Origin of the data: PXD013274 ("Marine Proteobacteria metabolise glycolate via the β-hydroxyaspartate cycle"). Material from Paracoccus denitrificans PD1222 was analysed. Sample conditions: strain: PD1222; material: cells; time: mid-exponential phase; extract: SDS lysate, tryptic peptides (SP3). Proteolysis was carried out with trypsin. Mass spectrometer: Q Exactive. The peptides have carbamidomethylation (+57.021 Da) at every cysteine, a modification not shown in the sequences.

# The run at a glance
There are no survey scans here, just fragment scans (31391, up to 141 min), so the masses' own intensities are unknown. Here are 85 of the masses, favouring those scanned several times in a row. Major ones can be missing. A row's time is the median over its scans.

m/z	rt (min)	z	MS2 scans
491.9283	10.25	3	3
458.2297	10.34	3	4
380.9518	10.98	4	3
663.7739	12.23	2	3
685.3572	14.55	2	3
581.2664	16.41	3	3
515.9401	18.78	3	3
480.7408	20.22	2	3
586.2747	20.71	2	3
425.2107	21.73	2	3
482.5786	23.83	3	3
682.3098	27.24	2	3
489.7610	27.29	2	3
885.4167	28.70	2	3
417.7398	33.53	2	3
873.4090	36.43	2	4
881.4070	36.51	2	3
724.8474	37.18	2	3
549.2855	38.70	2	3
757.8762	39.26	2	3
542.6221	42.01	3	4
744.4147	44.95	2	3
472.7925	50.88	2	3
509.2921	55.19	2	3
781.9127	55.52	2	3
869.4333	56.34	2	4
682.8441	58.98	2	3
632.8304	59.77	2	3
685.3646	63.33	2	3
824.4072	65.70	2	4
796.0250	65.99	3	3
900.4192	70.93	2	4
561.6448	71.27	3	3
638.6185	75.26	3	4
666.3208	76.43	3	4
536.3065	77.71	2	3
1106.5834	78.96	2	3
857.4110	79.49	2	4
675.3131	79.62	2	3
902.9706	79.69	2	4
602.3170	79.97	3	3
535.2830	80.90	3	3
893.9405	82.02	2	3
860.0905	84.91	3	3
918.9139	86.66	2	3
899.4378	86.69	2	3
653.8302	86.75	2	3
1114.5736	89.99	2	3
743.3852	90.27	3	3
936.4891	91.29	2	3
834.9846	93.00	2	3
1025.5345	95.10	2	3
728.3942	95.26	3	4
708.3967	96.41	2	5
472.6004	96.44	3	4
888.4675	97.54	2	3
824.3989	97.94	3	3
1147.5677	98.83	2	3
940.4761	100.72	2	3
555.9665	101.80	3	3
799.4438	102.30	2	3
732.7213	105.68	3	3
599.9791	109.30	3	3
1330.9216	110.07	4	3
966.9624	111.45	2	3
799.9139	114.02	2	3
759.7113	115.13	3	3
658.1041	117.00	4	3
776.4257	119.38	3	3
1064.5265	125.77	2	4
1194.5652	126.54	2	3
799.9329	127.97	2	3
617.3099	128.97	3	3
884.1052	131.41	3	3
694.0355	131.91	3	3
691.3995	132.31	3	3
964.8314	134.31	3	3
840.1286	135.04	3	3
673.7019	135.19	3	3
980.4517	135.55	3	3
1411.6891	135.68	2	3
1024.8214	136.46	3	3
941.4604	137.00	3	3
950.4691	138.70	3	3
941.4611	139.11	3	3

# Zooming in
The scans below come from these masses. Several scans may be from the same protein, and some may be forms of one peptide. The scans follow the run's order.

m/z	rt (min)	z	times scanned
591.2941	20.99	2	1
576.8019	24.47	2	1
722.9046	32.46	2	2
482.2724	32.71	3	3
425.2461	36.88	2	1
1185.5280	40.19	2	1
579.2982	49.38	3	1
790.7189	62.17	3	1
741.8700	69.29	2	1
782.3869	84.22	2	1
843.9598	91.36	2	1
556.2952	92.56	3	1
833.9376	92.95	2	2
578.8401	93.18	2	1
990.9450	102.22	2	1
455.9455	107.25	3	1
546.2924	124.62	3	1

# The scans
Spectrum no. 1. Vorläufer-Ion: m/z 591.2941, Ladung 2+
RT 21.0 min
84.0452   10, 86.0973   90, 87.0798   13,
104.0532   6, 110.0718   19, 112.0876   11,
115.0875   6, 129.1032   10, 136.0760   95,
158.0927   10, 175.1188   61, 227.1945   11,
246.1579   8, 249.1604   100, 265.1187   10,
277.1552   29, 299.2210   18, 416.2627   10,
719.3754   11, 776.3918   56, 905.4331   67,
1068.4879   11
Peak labels:
y1 +R 175.1188
y3 +IQ 416.2627
y6 +SSE 719.3754
y7 +G 776.3918
y8 +E 905.4331
y9 +Y 1068.4879
b2 +IY 277.1552
y1-17 158.0927
a2 249.1604
imm(E-18) 84.0452
imm(L/I) 86.0973
imm(R-17) 112.0876
imm(Y) 136.0760
Interpretation: IYEGSSEIQR
Estimated probability: 0.99

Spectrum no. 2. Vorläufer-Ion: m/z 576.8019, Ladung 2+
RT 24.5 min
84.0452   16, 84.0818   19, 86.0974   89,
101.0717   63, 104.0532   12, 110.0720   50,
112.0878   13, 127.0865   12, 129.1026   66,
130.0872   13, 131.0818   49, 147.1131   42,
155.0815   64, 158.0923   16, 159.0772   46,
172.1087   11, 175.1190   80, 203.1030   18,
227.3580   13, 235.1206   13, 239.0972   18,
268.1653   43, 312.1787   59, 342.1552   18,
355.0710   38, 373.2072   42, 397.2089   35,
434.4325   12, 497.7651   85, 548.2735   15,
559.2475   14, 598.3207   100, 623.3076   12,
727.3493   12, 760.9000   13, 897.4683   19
Peak labels:
y1 +K 147.1131
y3 +PE 373.2072
y6 +PGA 598.3207
y9 +GLE 897.4683
y10^2 +P 497.7651
b2 +GT 159.0772
y1-18 129.1026
y1-17 130.0872
a2 131.0818
int. PG-28 127.0865
int. PG 155.0815
int. PGL 268.1653
int. PGLE 397.2089
imm(E-18) 84.0452
imm(K-17) 84.0818
imm(L/I) 86.0974
Interpretation: GTPGLEPGAPEK
Estimated probability: 0.90

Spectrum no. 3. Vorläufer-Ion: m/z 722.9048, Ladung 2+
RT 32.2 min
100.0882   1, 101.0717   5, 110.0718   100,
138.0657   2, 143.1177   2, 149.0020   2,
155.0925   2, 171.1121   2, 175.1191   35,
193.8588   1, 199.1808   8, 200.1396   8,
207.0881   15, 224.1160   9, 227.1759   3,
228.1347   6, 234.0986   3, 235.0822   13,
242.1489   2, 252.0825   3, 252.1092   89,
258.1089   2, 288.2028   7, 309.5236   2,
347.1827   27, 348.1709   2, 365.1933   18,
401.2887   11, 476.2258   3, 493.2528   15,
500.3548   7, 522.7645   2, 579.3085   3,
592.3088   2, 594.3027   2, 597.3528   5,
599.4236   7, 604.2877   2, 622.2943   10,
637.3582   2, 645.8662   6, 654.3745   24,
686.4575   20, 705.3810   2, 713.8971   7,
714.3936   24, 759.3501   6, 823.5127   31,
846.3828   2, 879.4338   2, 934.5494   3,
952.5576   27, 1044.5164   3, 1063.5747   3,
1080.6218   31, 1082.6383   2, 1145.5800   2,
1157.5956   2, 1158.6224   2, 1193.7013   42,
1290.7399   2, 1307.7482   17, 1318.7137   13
Peak labels:
y1 +R 175.1191
y2 +I 288.2028
y3 +L 401.2887
y4 +V 500.3548
y5 +V 599.4236
y6 +S 686.4575
y7 +H 823.5127
y8 +E 952.5576
y9 +Q 1080.6218
y10 +L 1193.7013
y10^2 597.3528
y11 +N 1307.7482
y11^2 654.3745
b2 +HN 252.1092
b3 +L 365.1933
b4 +Q 493.2528
b5 +E 622.2943
b6 +H 759.3501
b7 +S 846.3828
b9 +VV 1044.5164
b9^2 522.7645
b10 +L 1157.5956
b10^2 579.3085
y8-18 934.5494
y11-17^2 645.8662
b2-18 234.0986
b2-17 235.0822
b3-18 347.1827
b3-17 348.1709
b4-17 476.2258
b5-18 604.2877
a2 224.1160
a5 594.3027
p-18^2 713.8971
p-17^2 714.3936
int. LI-28 199.1808
int. NL-28 200.1396
int. LI 227.1759
int. NL 228.1347
int. LQ 242.1489
int. QE 258.1089
imm(Q) 101.0717
imm(H) 110.0718
Interpretation: HNLQEHSVVLIR
Estimated probability: 0.99

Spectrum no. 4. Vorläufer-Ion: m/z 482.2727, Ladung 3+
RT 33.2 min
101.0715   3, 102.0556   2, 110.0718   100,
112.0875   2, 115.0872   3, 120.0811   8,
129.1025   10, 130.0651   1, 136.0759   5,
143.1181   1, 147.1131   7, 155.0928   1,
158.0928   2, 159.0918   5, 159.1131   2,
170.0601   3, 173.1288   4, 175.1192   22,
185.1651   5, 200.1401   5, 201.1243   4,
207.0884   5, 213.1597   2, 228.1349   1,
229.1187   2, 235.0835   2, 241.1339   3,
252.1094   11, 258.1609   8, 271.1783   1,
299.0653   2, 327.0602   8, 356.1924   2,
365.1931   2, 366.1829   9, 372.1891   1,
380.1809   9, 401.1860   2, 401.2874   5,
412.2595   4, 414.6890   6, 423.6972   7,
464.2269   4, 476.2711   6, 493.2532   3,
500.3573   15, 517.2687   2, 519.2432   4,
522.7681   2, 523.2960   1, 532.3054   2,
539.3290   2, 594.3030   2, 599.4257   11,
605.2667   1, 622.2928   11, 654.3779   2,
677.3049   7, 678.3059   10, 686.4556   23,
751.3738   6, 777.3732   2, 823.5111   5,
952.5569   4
Same neutral mass as scan 3, in a different charge state. The peaks in common include that scan's y1, y3, y4, y5, y6, y7, y8 and y11^2.
Peak labels:
y1 +R 175.1192
y3 +LI 401.2874
y4 +V 500.3573
y5 +V 599.4257
y6 +S 686.4556
y7 +H 823.5111
y7^2 412.2595
y8 +E 952.5569
y11^2 +NLQ 654.3779
b2 +HN 252.1094
b3 +L 365.1931
b4 +Q 493.2532
b5 +E 622.2928
b6^2 +H 380.1809
b7^2 +S 423.6972
b9^2 +VV 522.7681
y1-17 158.0928
y2-17 271.1783
y9-17^2 532.3054
b2-17 235.0835
b5-17 605.2667
b7-18^2 414.6890
b8-18^2 464.2269
a5 594.3030
p-18^3 476.2711
int. VL-28 185.1651
int. NL-28 200.1401
int. VL 213.1597
int. NL 228.1349
int. NLQ 356.1924
imm(Q) 101.0715
imm(E) 102.0556
imm(H) 110.0718
imm(R-17) 112.0875
Interpretation: HNLQEHSVVLIR
Estimated probability: 0.99

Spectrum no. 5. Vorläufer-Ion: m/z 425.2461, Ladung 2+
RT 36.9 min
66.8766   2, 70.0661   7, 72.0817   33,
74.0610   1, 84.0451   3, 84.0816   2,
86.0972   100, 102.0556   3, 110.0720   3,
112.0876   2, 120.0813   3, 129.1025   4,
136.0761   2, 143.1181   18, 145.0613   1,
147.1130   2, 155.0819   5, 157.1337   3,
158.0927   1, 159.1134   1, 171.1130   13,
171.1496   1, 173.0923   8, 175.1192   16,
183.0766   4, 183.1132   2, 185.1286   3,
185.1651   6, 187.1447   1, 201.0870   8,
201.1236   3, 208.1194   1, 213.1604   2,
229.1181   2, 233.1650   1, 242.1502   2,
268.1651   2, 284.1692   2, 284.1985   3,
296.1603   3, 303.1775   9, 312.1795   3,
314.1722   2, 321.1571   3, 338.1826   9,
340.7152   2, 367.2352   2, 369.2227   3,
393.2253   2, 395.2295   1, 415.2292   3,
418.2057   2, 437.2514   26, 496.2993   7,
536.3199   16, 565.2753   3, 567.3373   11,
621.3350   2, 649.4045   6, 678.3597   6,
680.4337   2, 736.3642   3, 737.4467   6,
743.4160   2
Peak labels:
y1 +R 175.1192
y2 +Y 338.1826
y3 +V 437.2514
y4 +V 536.3199
y5 +L 649.4045
b2 +EA 201.0870
b3 +L 314.1722
y1-17 158.0927
y2-17 321.1571
b2-18 183.0766
b3-18 296.1603
b4-18 395.2295
a1 102.0556
a2 173.0923
int. AL-28 157.1337
int. AL 185.1286
int. LV-28 185.1651
int. LV 213.1604
int. ALV 284.1985
imm(V) 72.0817
imm(E-18) 84.0451
imm(L/I) 86.0972
imm(R-17) 112.0876
imm(Y) 136.0761
Interpretation: EALVVYR
Estimated probability: 0.99

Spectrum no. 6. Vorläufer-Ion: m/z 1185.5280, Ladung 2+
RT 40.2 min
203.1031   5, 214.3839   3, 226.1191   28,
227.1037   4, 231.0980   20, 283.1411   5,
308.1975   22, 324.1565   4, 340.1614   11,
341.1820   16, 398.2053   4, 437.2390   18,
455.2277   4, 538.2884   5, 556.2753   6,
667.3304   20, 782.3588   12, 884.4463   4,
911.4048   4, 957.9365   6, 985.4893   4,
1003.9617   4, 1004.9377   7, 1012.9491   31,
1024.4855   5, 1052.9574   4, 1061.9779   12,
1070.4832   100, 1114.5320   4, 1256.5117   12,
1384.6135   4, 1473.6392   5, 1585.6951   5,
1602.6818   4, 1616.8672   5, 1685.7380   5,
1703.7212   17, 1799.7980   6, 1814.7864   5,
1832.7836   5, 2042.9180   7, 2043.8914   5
Peak labels:
y3 +PQP 341.1820
y4 +G 398.2053
y5 +G 455.2277
y6 +T 556.2753
y9 +KAE 884.4463
y10 +T 985.4893
y11 +E 1114.5320
y14 +DED 1473.6392
y15 +E 1602.6818
y16 +T 1703.7212
y17 +E 1832.7836
y19 +PI 2042.9180
y20^2 +P 1070.4832
b2 +TE 231.0980
b5 +PPI 538.2884
b6 +E 667.3304
b11 1256.5117
b15 1685.7380
b16 +E 1814.7864
y2-18 226.1191
y2-17 227.1037
y3-17 324.1565
y19-18^2 1012.9491
y20-17^2 1061.9779
a2 203.1031
int. GPQ 283.1411
int. PPI 308.1975
int. GGPQ 340.1614
int. EPPI 437.2390
Interpretation: TEPPIETEDEDETKAETGGPQP
Estimated probability: 0.99

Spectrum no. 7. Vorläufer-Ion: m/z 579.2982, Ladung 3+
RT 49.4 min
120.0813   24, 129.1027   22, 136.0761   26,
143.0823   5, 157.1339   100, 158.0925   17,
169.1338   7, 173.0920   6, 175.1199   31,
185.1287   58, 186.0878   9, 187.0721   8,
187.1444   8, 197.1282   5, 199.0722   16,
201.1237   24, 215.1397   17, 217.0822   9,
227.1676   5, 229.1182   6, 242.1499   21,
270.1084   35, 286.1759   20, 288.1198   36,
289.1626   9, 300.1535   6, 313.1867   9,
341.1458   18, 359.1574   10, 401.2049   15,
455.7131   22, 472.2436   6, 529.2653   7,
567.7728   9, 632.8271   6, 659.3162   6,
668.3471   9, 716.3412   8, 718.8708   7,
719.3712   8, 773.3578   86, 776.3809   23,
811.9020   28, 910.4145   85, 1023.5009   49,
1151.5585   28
Peak labels:
y1 +R 175.1199
y5 659.3162
y6 +G 716.3412
y7 +G 773.3578
y8 +H 910.4145
y8^2 455.7131
y9 +L 1023.5009
y10 +Q 1151.5585
y11^2 +L 632.8271
y12^2 +A 668.3471
y13^2 +T 718.8708
y14^2 +D 776.3809
y15^2 +A 811.9020
b2 +IA 185.1287
b3 +D 300.1535
b4 +T 401.2049
b5 +A 472.2436
y1-17 158.0925
y10-17^2 567.7728
a2 157.1339
int. TA 173.0920
int. AD 187.0721
int. DT-18 199.0722
int. DT 217.0822
int. LQ 242.1499
int. ADT-18 270.1084
int. TAL 286.1759
int. ADT 288.1198
int. ALQ 313.1867
int. ADTA 359.1574
imm(Y) 136.0761
y13^2+i 719.3712
Interpretation: IADTALQLHGGYGYTR
Estimated probability: 0.99

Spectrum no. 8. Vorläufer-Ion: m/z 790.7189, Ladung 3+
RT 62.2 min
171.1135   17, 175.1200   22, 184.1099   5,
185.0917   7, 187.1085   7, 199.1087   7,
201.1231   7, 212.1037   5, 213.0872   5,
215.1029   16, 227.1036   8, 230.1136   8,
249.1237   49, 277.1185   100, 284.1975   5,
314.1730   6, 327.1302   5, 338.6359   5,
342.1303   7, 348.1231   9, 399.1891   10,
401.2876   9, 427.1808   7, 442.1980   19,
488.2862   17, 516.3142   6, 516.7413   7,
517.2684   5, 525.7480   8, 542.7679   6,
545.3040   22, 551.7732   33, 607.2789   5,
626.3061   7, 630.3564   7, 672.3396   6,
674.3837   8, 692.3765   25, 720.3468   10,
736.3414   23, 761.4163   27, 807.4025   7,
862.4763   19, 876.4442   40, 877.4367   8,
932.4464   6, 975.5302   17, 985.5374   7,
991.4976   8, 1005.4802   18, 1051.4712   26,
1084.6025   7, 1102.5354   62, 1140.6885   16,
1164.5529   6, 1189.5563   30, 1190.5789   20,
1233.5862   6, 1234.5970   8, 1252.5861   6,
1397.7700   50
Peak labels:
y1 +R 175.1200
y3 +II 401.2876
y4 +D 516.3142
y6 +SA 674.3837
y7 +S 761.4163
y8 +D 876.4442
y9 +E 1005.4802
y10 +P 1102.5354
y10^2 551.7732
b2 +QT 230.1136
y10-18^2 542.7679
b2-18 212.1037
b2-17 213.0872
b3-18 327.1302
b4-17 427.1808
b10-17 1051.4712
b10-18^2 525.7480
b11-17 1164.5529
int. PED 342.1303
Interpretation: QTDVASLHSEISPEDSSADIIR
Estimated probability: 0.90

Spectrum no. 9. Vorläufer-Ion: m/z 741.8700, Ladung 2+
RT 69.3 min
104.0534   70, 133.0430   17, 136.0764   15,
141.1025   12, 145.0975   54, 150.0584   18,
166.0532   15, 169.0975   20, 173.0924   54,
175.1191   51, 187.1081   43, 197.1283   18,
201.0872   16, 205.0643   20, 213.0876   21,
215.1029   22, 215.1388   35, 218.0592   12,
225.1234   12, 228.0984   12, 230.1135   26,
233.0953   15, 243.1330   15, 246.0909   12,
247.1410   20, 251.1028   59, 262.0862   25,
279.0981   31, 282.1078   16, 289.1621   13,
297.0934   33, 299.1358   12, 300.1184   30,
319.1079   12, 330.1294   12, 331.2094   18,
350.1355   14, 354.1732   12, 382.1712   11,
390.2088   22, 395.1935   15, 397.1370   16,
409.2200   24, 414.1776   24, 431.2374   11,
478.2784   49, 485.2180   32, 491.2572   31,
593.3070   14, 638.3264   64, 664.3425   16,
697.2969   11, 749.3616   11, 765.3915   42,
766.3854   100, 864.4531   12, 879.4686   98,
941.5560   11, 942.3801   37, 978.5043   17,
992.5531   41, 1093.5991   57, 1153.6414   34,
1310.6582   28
Peak labels:
y1 +R 175.1191
y2 +N 289.1621
y3 +T 390.2088
y4 +T 491.2572
y5 +F 638.3264
y6 +Q 766.3854
y7 +L 879.4686
y8 +L 992.5531
y9 +T 1093.5991
y11 +GC 1310.6582
b2 +TA 173.0924
b3 +G 230.1135
y6-17 749.3616
y7-18^2 431.2374
a2 145.0975
int. GCT 319.1079
imm(C(cam)) 133.0430
Interpretation: TAGCTLLQFTTNR
Estimated probability: 0.99

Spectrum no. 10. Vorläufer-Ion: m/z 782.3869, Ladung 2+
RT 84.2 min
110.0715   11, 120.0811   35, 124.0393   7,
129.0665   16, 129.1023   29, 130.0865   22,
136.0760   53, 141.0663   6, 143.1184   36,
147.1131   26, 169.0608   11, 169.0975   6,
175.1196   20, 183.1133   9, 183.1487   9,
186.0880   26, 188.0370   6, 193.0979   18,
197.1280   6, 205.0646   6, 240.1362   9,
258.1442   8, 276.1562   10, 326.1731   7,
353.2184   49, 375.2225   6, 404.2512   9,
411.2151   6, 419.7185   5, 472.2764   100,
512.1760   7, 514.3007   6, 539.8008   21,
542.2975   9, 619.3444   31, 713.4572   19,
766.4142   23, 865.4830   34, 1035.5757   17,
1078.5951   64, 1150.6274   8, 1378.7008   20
Peak labels:
y1 +K 147.1131
y2 +E 276.1562
y3 +V 375.2225
y4 +P 472.2764
y5 +F 619.3444
y6 +F 766.4142
y7 +V 865.4830
y10 +DGI 1150.6274
y13 +GGN 1378.7008
b2 +GQ 186.0880
y1-18 129.1023
y1-17 130.0865
y2-18 258.1442
b2-17 169.0608
b6-17 512.1760
int. PV 197.1280
int. PVE 326.1731
imm(F) 120.0811
Interpretation: GQGGNDGIVFFPVEK
Estimated probability: 0.90

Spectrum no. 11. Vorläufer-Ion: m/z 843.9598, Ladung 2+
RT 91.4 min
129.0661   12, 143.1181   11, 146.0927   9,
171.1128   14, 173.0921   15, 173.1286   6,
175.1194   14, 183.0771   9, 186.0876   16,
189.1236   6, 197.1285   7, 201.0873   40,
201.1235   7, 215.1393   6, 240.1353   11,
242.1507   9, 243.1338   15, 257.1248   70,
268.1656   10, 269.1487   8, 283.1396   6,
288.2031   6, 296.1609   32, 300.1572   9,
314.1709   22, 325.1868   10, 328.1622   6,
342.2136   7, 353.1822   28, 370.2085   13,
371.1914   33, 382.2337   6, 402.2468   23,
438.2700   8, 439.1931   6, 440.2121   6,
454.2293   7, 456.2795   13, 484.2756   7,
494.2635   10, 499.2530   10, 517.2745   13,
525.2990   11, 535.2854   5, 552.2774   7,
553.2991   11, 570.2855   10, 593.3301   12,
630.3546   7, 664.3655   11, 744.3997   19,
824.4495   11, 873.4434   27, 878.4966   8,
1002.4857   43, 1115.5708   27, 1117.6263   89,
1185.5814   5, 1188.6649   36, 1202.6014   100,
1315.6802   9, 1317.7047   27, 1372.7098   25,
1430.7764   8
Peak labels:
y4 494.2635
y5 +V 593.3301
y6 +A 664.3655
y8 +TI 878.4966
y11 +PAA 1117.6263
y12 +A 1188.6649
y13 +E 1317.7047
b2 +AG 129.0661
b3 +Q 257.1248
b4 +L 370.2085
b5 +E 499.2530
b6 +A 570.2855
b4-17 353.1822
b6-18 552.2774
a4 342.2136
int. APA 240.1353
int. LEA-18 296.1609
int. AVE 300.1572
int. LEA 314.1709
int. QLE 371.1914
Interpretation: AGQLEAPAATIAVEAFK
Estimated probability: 0.99

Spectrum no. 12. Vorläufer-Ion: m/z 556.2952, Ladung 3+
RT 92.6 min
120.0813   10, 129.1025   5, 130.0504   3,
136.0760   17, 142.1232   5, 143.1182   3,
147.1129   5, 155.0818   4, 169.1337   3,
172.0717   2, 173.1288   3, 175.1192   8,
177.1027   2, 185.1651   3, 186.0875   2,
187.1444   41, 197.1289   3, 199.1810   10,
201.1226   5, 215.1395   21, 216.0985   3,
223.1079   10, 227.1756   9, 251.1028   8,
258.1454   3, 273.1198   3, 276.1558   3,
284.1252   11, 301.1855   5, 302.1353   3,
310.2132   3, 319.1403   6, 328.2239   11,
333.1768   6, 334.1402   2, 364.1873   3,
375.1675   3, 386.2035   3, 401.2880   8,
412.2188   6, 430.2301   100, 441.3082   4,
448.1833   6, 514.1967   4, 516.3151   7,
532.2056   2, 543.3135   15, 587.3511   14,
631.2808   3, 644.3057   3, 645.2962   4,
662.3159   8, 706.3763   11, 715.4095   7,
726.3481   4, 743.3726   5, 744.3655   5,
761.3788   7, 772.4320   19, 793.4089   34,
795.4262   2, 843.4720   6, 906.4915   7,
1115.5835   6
Peak labels:
y1 +K 147.1129
y2 +E 276.1558
y3 +G 333.1768
y4 +P 430.2301
y5 +I 543.3135
y6 +Y 706.3763
y7 +S 793.4089
y8 +I 906.4915
b2 +LT 215.1395
b4 +NG 386.2035
b6 +FE 662.3159
b7 +V 761.3788
y1-18 129.1025
y2-18 258.1454
y4-18 412.2188
b2-18 197.1289
b6-18 644.3057
b7-18 743.3726
a2 187.1444
a3 301.1855
int. PG 155.0818
int. NG 172.0717
int. IS-28 173.1288
int. IS 201.1226
int. TN 216.0985
int. SY-28 223.1079
int. SY 251.1028
int. TNG 273.1198
int. PGE 284.1252
int. NGF 319.1403
int. GFE 334.1402
int. ISY 364.1873
int. NGFE 448.1833
imm(F) 120.0813
imm(Y) 136.0760
Interpretation: LTNGFEVISYIPGEK
Estimated probability: 0.99
Likely also present: TILILGTNAGQADLIR, 3+, precursor 557.00. Ions: y1 175.1192, b3 328.2239, y3 401.2880, b4 441.3082, y4 516.3151, y5 587.3511, y6 715.4095, y7 772.4320, y8 843.4720, y11 1115.5835

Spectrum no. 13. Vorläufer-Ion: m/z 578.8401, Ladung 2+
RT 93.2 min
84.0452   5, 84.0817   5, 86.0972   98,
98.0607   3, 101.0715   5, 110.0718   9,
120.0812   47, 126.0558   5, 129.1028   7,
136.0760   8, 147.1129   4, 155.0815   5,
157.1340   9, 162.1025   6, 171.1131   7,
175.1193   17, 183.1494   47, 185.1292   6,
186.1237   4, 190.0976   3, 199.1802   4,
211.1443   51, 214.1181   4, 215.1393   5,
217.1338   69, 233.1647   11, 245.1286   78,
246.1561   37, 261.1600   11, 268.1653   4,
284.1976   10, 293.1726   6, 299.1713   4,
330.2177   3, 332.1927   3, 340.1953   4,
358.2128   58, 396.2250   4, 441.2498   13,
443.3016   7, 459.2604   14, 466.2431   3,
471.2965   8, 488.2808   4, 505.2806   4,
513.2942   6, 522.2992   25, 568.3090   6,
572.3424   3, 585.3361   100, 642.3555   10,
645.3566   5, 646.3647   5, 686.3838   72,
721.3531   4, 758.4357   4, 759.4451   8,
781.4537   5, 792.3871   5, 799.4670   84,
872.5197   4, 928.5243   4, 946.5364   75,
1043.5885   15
Peak labels:
y1 +R 175.1193
y2 +A 246.1561
y4 +LE 488.2808
y5 +P 585.3361
y5^2 293.1726
y6 +T 686.3838
y7 +L 799.4670
y8 +F 946.5364
y9 +P 1043.5885
y9^2 522.2992
b2 +LP 211.1443
b3 +F 358.2128
b4 +L 471.2965
b5 +T 572.3424
y5-17 568.3090
y7-18 781.4537
y8-18 928.5243
y9-18^2 513.2942
a2 183.1494
a3 330.2177
a4 443.3016
int. LT 215.1393
int. PF-28 217.1338
int. FL-28 233.1647
int. PF 245.1286
int. FL 261.1600
int. PFLT 459.2604
imm(E-18) 84.0452
imm(L/I) 86.0972
imm(F) 120.0812
Interpretation: LPFLTPLEAR
Estimated probability: 0.99
Likely also present: LGLLLAEIGQK, 2+, precursor 577.86. Ions: y1 147.1129, b2 171.1131, b3 284.1976, y3 332.1927, y6 645.3566, y7 758.4357

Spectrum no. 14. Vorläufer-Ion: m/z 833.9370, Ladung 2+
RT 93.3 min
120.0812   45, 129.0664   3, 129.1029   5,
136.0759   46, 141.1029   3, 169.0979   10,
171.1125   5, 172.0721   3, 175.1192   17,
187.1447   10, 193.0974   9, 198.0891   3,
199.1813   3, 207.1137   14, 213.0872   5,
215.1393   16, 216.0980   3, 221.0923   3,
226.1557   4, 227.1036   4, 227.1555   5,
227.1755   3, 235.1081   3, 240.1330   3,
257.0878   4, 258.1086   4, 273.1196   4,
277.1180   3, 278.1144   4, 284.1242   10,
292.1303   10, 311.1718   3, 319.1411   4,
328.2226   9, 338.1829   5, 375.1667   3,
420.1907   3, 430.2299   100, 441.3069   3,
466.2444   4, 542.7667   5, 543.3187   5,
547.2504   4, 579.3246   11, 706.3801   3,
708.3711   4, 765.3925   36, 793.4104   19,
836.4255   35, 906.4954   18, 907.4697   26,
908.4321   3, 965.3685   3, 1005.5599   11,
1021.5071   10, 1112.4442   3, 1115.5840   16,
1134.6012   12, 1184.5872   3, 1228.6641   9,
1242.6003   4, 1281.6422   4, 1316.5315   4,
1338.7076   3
The same neutral mass as scan 12, at another charge. Shared peaks include scan 12's b2, y4, y5, y6, y7 and y8.
Peak labels:
y4 430.2299
y5 +I 543.3187
y6 +Y 706.3801
y7 +S 793.4104
y8 +I 906.4954
y9 +V 1005.5599
y10 +E 1134.6012
y12 +GF 1338.7076
b2 +LT 215.1393
y1-18 129.1029
b3-18 311.1718
a2 187.1447
int. NG 172.0721
int. TN-18 198.0891
int. TN 216.0980
int. TNG 273.1196
int. FE 277.1180
int. PGE 284.1242
int. NGF 319.1411
int. TNGF 420.1907
imm(F) 120.0812
imm(Y) 136.0759
Interpretation: LTNGFEVISYIPGEK
Estimated probability: 0.99
Likely also present: AYGAECTPDFFGYNAAGELQYR, 3+, precursor 834.03. Ions: y1 175.1192, b2 235.1081, b3 292.1303, y2 338.1829, y3 466.2444, y4 579.3246, y5 708.3711, y6 765.3925, y7 836.4255, y8 907.4697, b9 965.3685, y9 1021.5071, b10 1112.4442, b12 1316.5315

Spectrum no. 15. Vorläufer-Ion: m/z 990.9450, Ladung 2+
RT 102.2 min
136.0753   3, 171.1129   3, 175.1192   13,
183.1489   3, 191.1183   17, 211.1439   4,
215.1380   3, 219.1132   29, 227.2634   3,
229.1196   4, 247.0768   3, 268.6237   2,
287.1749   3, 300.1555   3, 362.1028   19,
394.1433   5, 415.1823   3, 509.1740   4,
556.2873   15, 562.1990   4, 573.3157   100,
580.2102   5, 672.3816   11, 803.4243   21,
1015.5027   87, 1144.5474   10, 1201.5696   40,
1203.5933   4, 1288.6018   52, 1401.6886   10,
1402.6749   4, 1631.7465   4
Peak labels:
y1 +R 175.1192
y5 573.3157
y6 +V 672.3816
y7 +M 803.4243
y9 +PD 1015.5027
y10 +E 1144.5474
y11 +G 1201.5696
y12 +S 1288.6018
y13 +L 1401.6886
y15 +DD 1631.7465
b2 +AF 219.1132
b5 +MDD 580.2102
y5-17 556.2873
b5-18 562.1990
a2 191.1183
int. DL 229.1196
int. MD 247.0768
int. MDD 362.1028
int. FMD 394.1433
int. FMDD 509.1740
Interpretation: AFMDDLSGEPDMVPGPFR
Estimated probability: 0.99

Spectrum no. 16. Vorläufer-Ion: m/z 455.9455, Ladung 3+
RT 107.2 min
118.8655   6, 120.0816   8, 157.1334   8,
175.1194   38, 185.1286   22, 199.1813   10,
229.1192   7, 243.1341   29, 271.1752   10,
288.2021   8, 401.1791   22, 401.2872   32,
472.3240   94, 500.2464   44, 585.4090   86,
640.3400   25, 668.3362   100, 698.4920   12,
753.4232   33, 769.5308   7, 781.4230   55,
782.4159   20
Peak labels:
y1 +R 175.1194
y2 +L 288.2021
y3 +L 401.2872
y4 +A 472.3240
y5 +L 585.4090
y6 +I 698.4920
y7 +A 769.5308
b3 +RDE 401.1791
b4 +V 500.2464
b6 +PA 668.3362
b7 +I 781.4230
y2-17 271.1752
a6 640.3400
a7 753.4232
int. AI-28 157.1334
int. AI 185.1286
int. EV 229.1192
Interpretation: RDEVPAILALLR
Estimated probability: 0.99

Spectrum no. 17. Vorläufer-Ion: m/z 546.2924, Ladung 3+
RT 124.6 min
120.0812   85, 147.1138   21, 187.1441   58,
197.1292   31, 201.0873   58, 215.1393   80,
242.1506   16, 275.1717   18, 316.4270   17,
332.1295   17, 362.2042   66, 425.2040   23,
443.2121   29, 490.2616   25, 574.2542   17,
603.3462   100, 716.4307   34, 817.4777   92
Peak labels:
y1 +K 147.1138
y3 +GA 275.1717
y4 +S 362.2042
y5 +Q 490.2616
y6 +L 603.3462
y7 +L 716.4307
y8 +T 817.4777
b4 443.2121
b5 +M 574.2542
b4-18 425.2040
a2 215.1393
int. AE 201.0873
int. LQ 242.1506
int. AEM 332.1295
imm(F) 120.0812
Interpretation: EIAEMFVTLLQSGAK
Estimated probability: 0.99

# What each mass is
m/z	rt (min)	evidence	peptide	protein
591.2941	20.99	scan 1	IYEGSSEIQR	3-sulfinopropanoyl-CoA desulfinase (A1AZY2)
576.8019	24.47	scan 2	GTPGLEPGAPEK	3-sulfinopropanoyl-CoA desulfinase (A1AZY2)
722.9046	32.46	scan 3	HNLQEHSVVLIR	rpsL
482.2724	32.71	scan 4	HNLQEHSVVLIR	rpsL
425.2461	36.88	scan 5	EALVVYR	Transcriptional regulator, RpiR family (A1AYM0)
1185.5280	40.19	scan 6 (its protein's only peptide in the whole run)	TEPPIETEDEDETKAETGGPQP	Multisubunit potassium/proton antiporter, PhaG subunit (A1B1J5) (rests on one peptide)
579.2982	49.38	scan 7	IADTALQLHGGYGYTR	3-sulfinopropanoyl-CoA desulfinase (A1AZY2)
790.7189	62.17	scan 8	QTDVASLHSEISPEDSSADIIR	Transcriptional regulator, RpiR family (A1AYM0)
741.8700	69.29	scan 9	TAGCTLLQFTTNR	GCN5-related N-acetyltransferase (A1B8L2)
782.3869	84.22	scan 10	GQGGNDGIVFFPVEK	BstA-like C-terminal domain-containing protein (A1B3Q2)
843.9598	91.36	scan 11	AGQLEAPAATIAVEAFK	BstA-like C-terminal domain-containing protein (A1B3Q2)
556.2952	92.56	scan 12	LTNGFEVISYIPGEK	rpsL
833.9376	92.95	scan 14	LTNGFEVISYIPGEK	rpsL
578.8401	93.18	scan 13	LPFLTPLEAR	Transcriptional regulator, RpiR family (A1AYM0)
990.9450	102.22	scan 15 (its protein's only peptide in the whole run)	AFMDDLSGEPDMVPGPFR	Uncharacterized protein (A1B8Q4) (rests on one peptide)
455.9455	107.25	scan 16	RDEVPAILALLR	GCN5-related N-acetyltransferase (A1B8L2)
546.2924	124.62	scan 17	EIAEMFVTLLQSGAK	BstA-like C-terminal domain-containing protein (A1B3Q2)

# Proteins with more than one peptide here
- Scans 1, 2 and 7: 3 peptides of 3-sulfinopropanoyl-CoA desulfinase (Pden_0714, A1AZY2). These scans cover residues 191-202, 335-350 and 366-375 of its 384 residues.
- Scans 3, 4, 12 and 14: 2 peptides of Small ribosomal subunit protein uS12 (rpsL, A1B021). These scans cover residues 57-83 of its 123 residues.
- Scans 5, 8 and 13: 3 peptides of Transcriptional regulator, RpiR family (Pden_0250, A1AYM0). These scans cover residues 18-27 and 75-103 of its 287 residues.
- Scans 9 and 16: 2 peptides of GCN5-related N-acetyltransferase (Pden_3790, A1B8L2). These scans cover residues 12-23 and 113-125 of its 150 residues.
- Scans 10, 11 and 17: 3 peptides of BstA-like C-terminal domain-containing protein (Pden_2054, A1B3Q2). These scans cover residues 82-96, 183-197 and 283-299 of its 307 residues.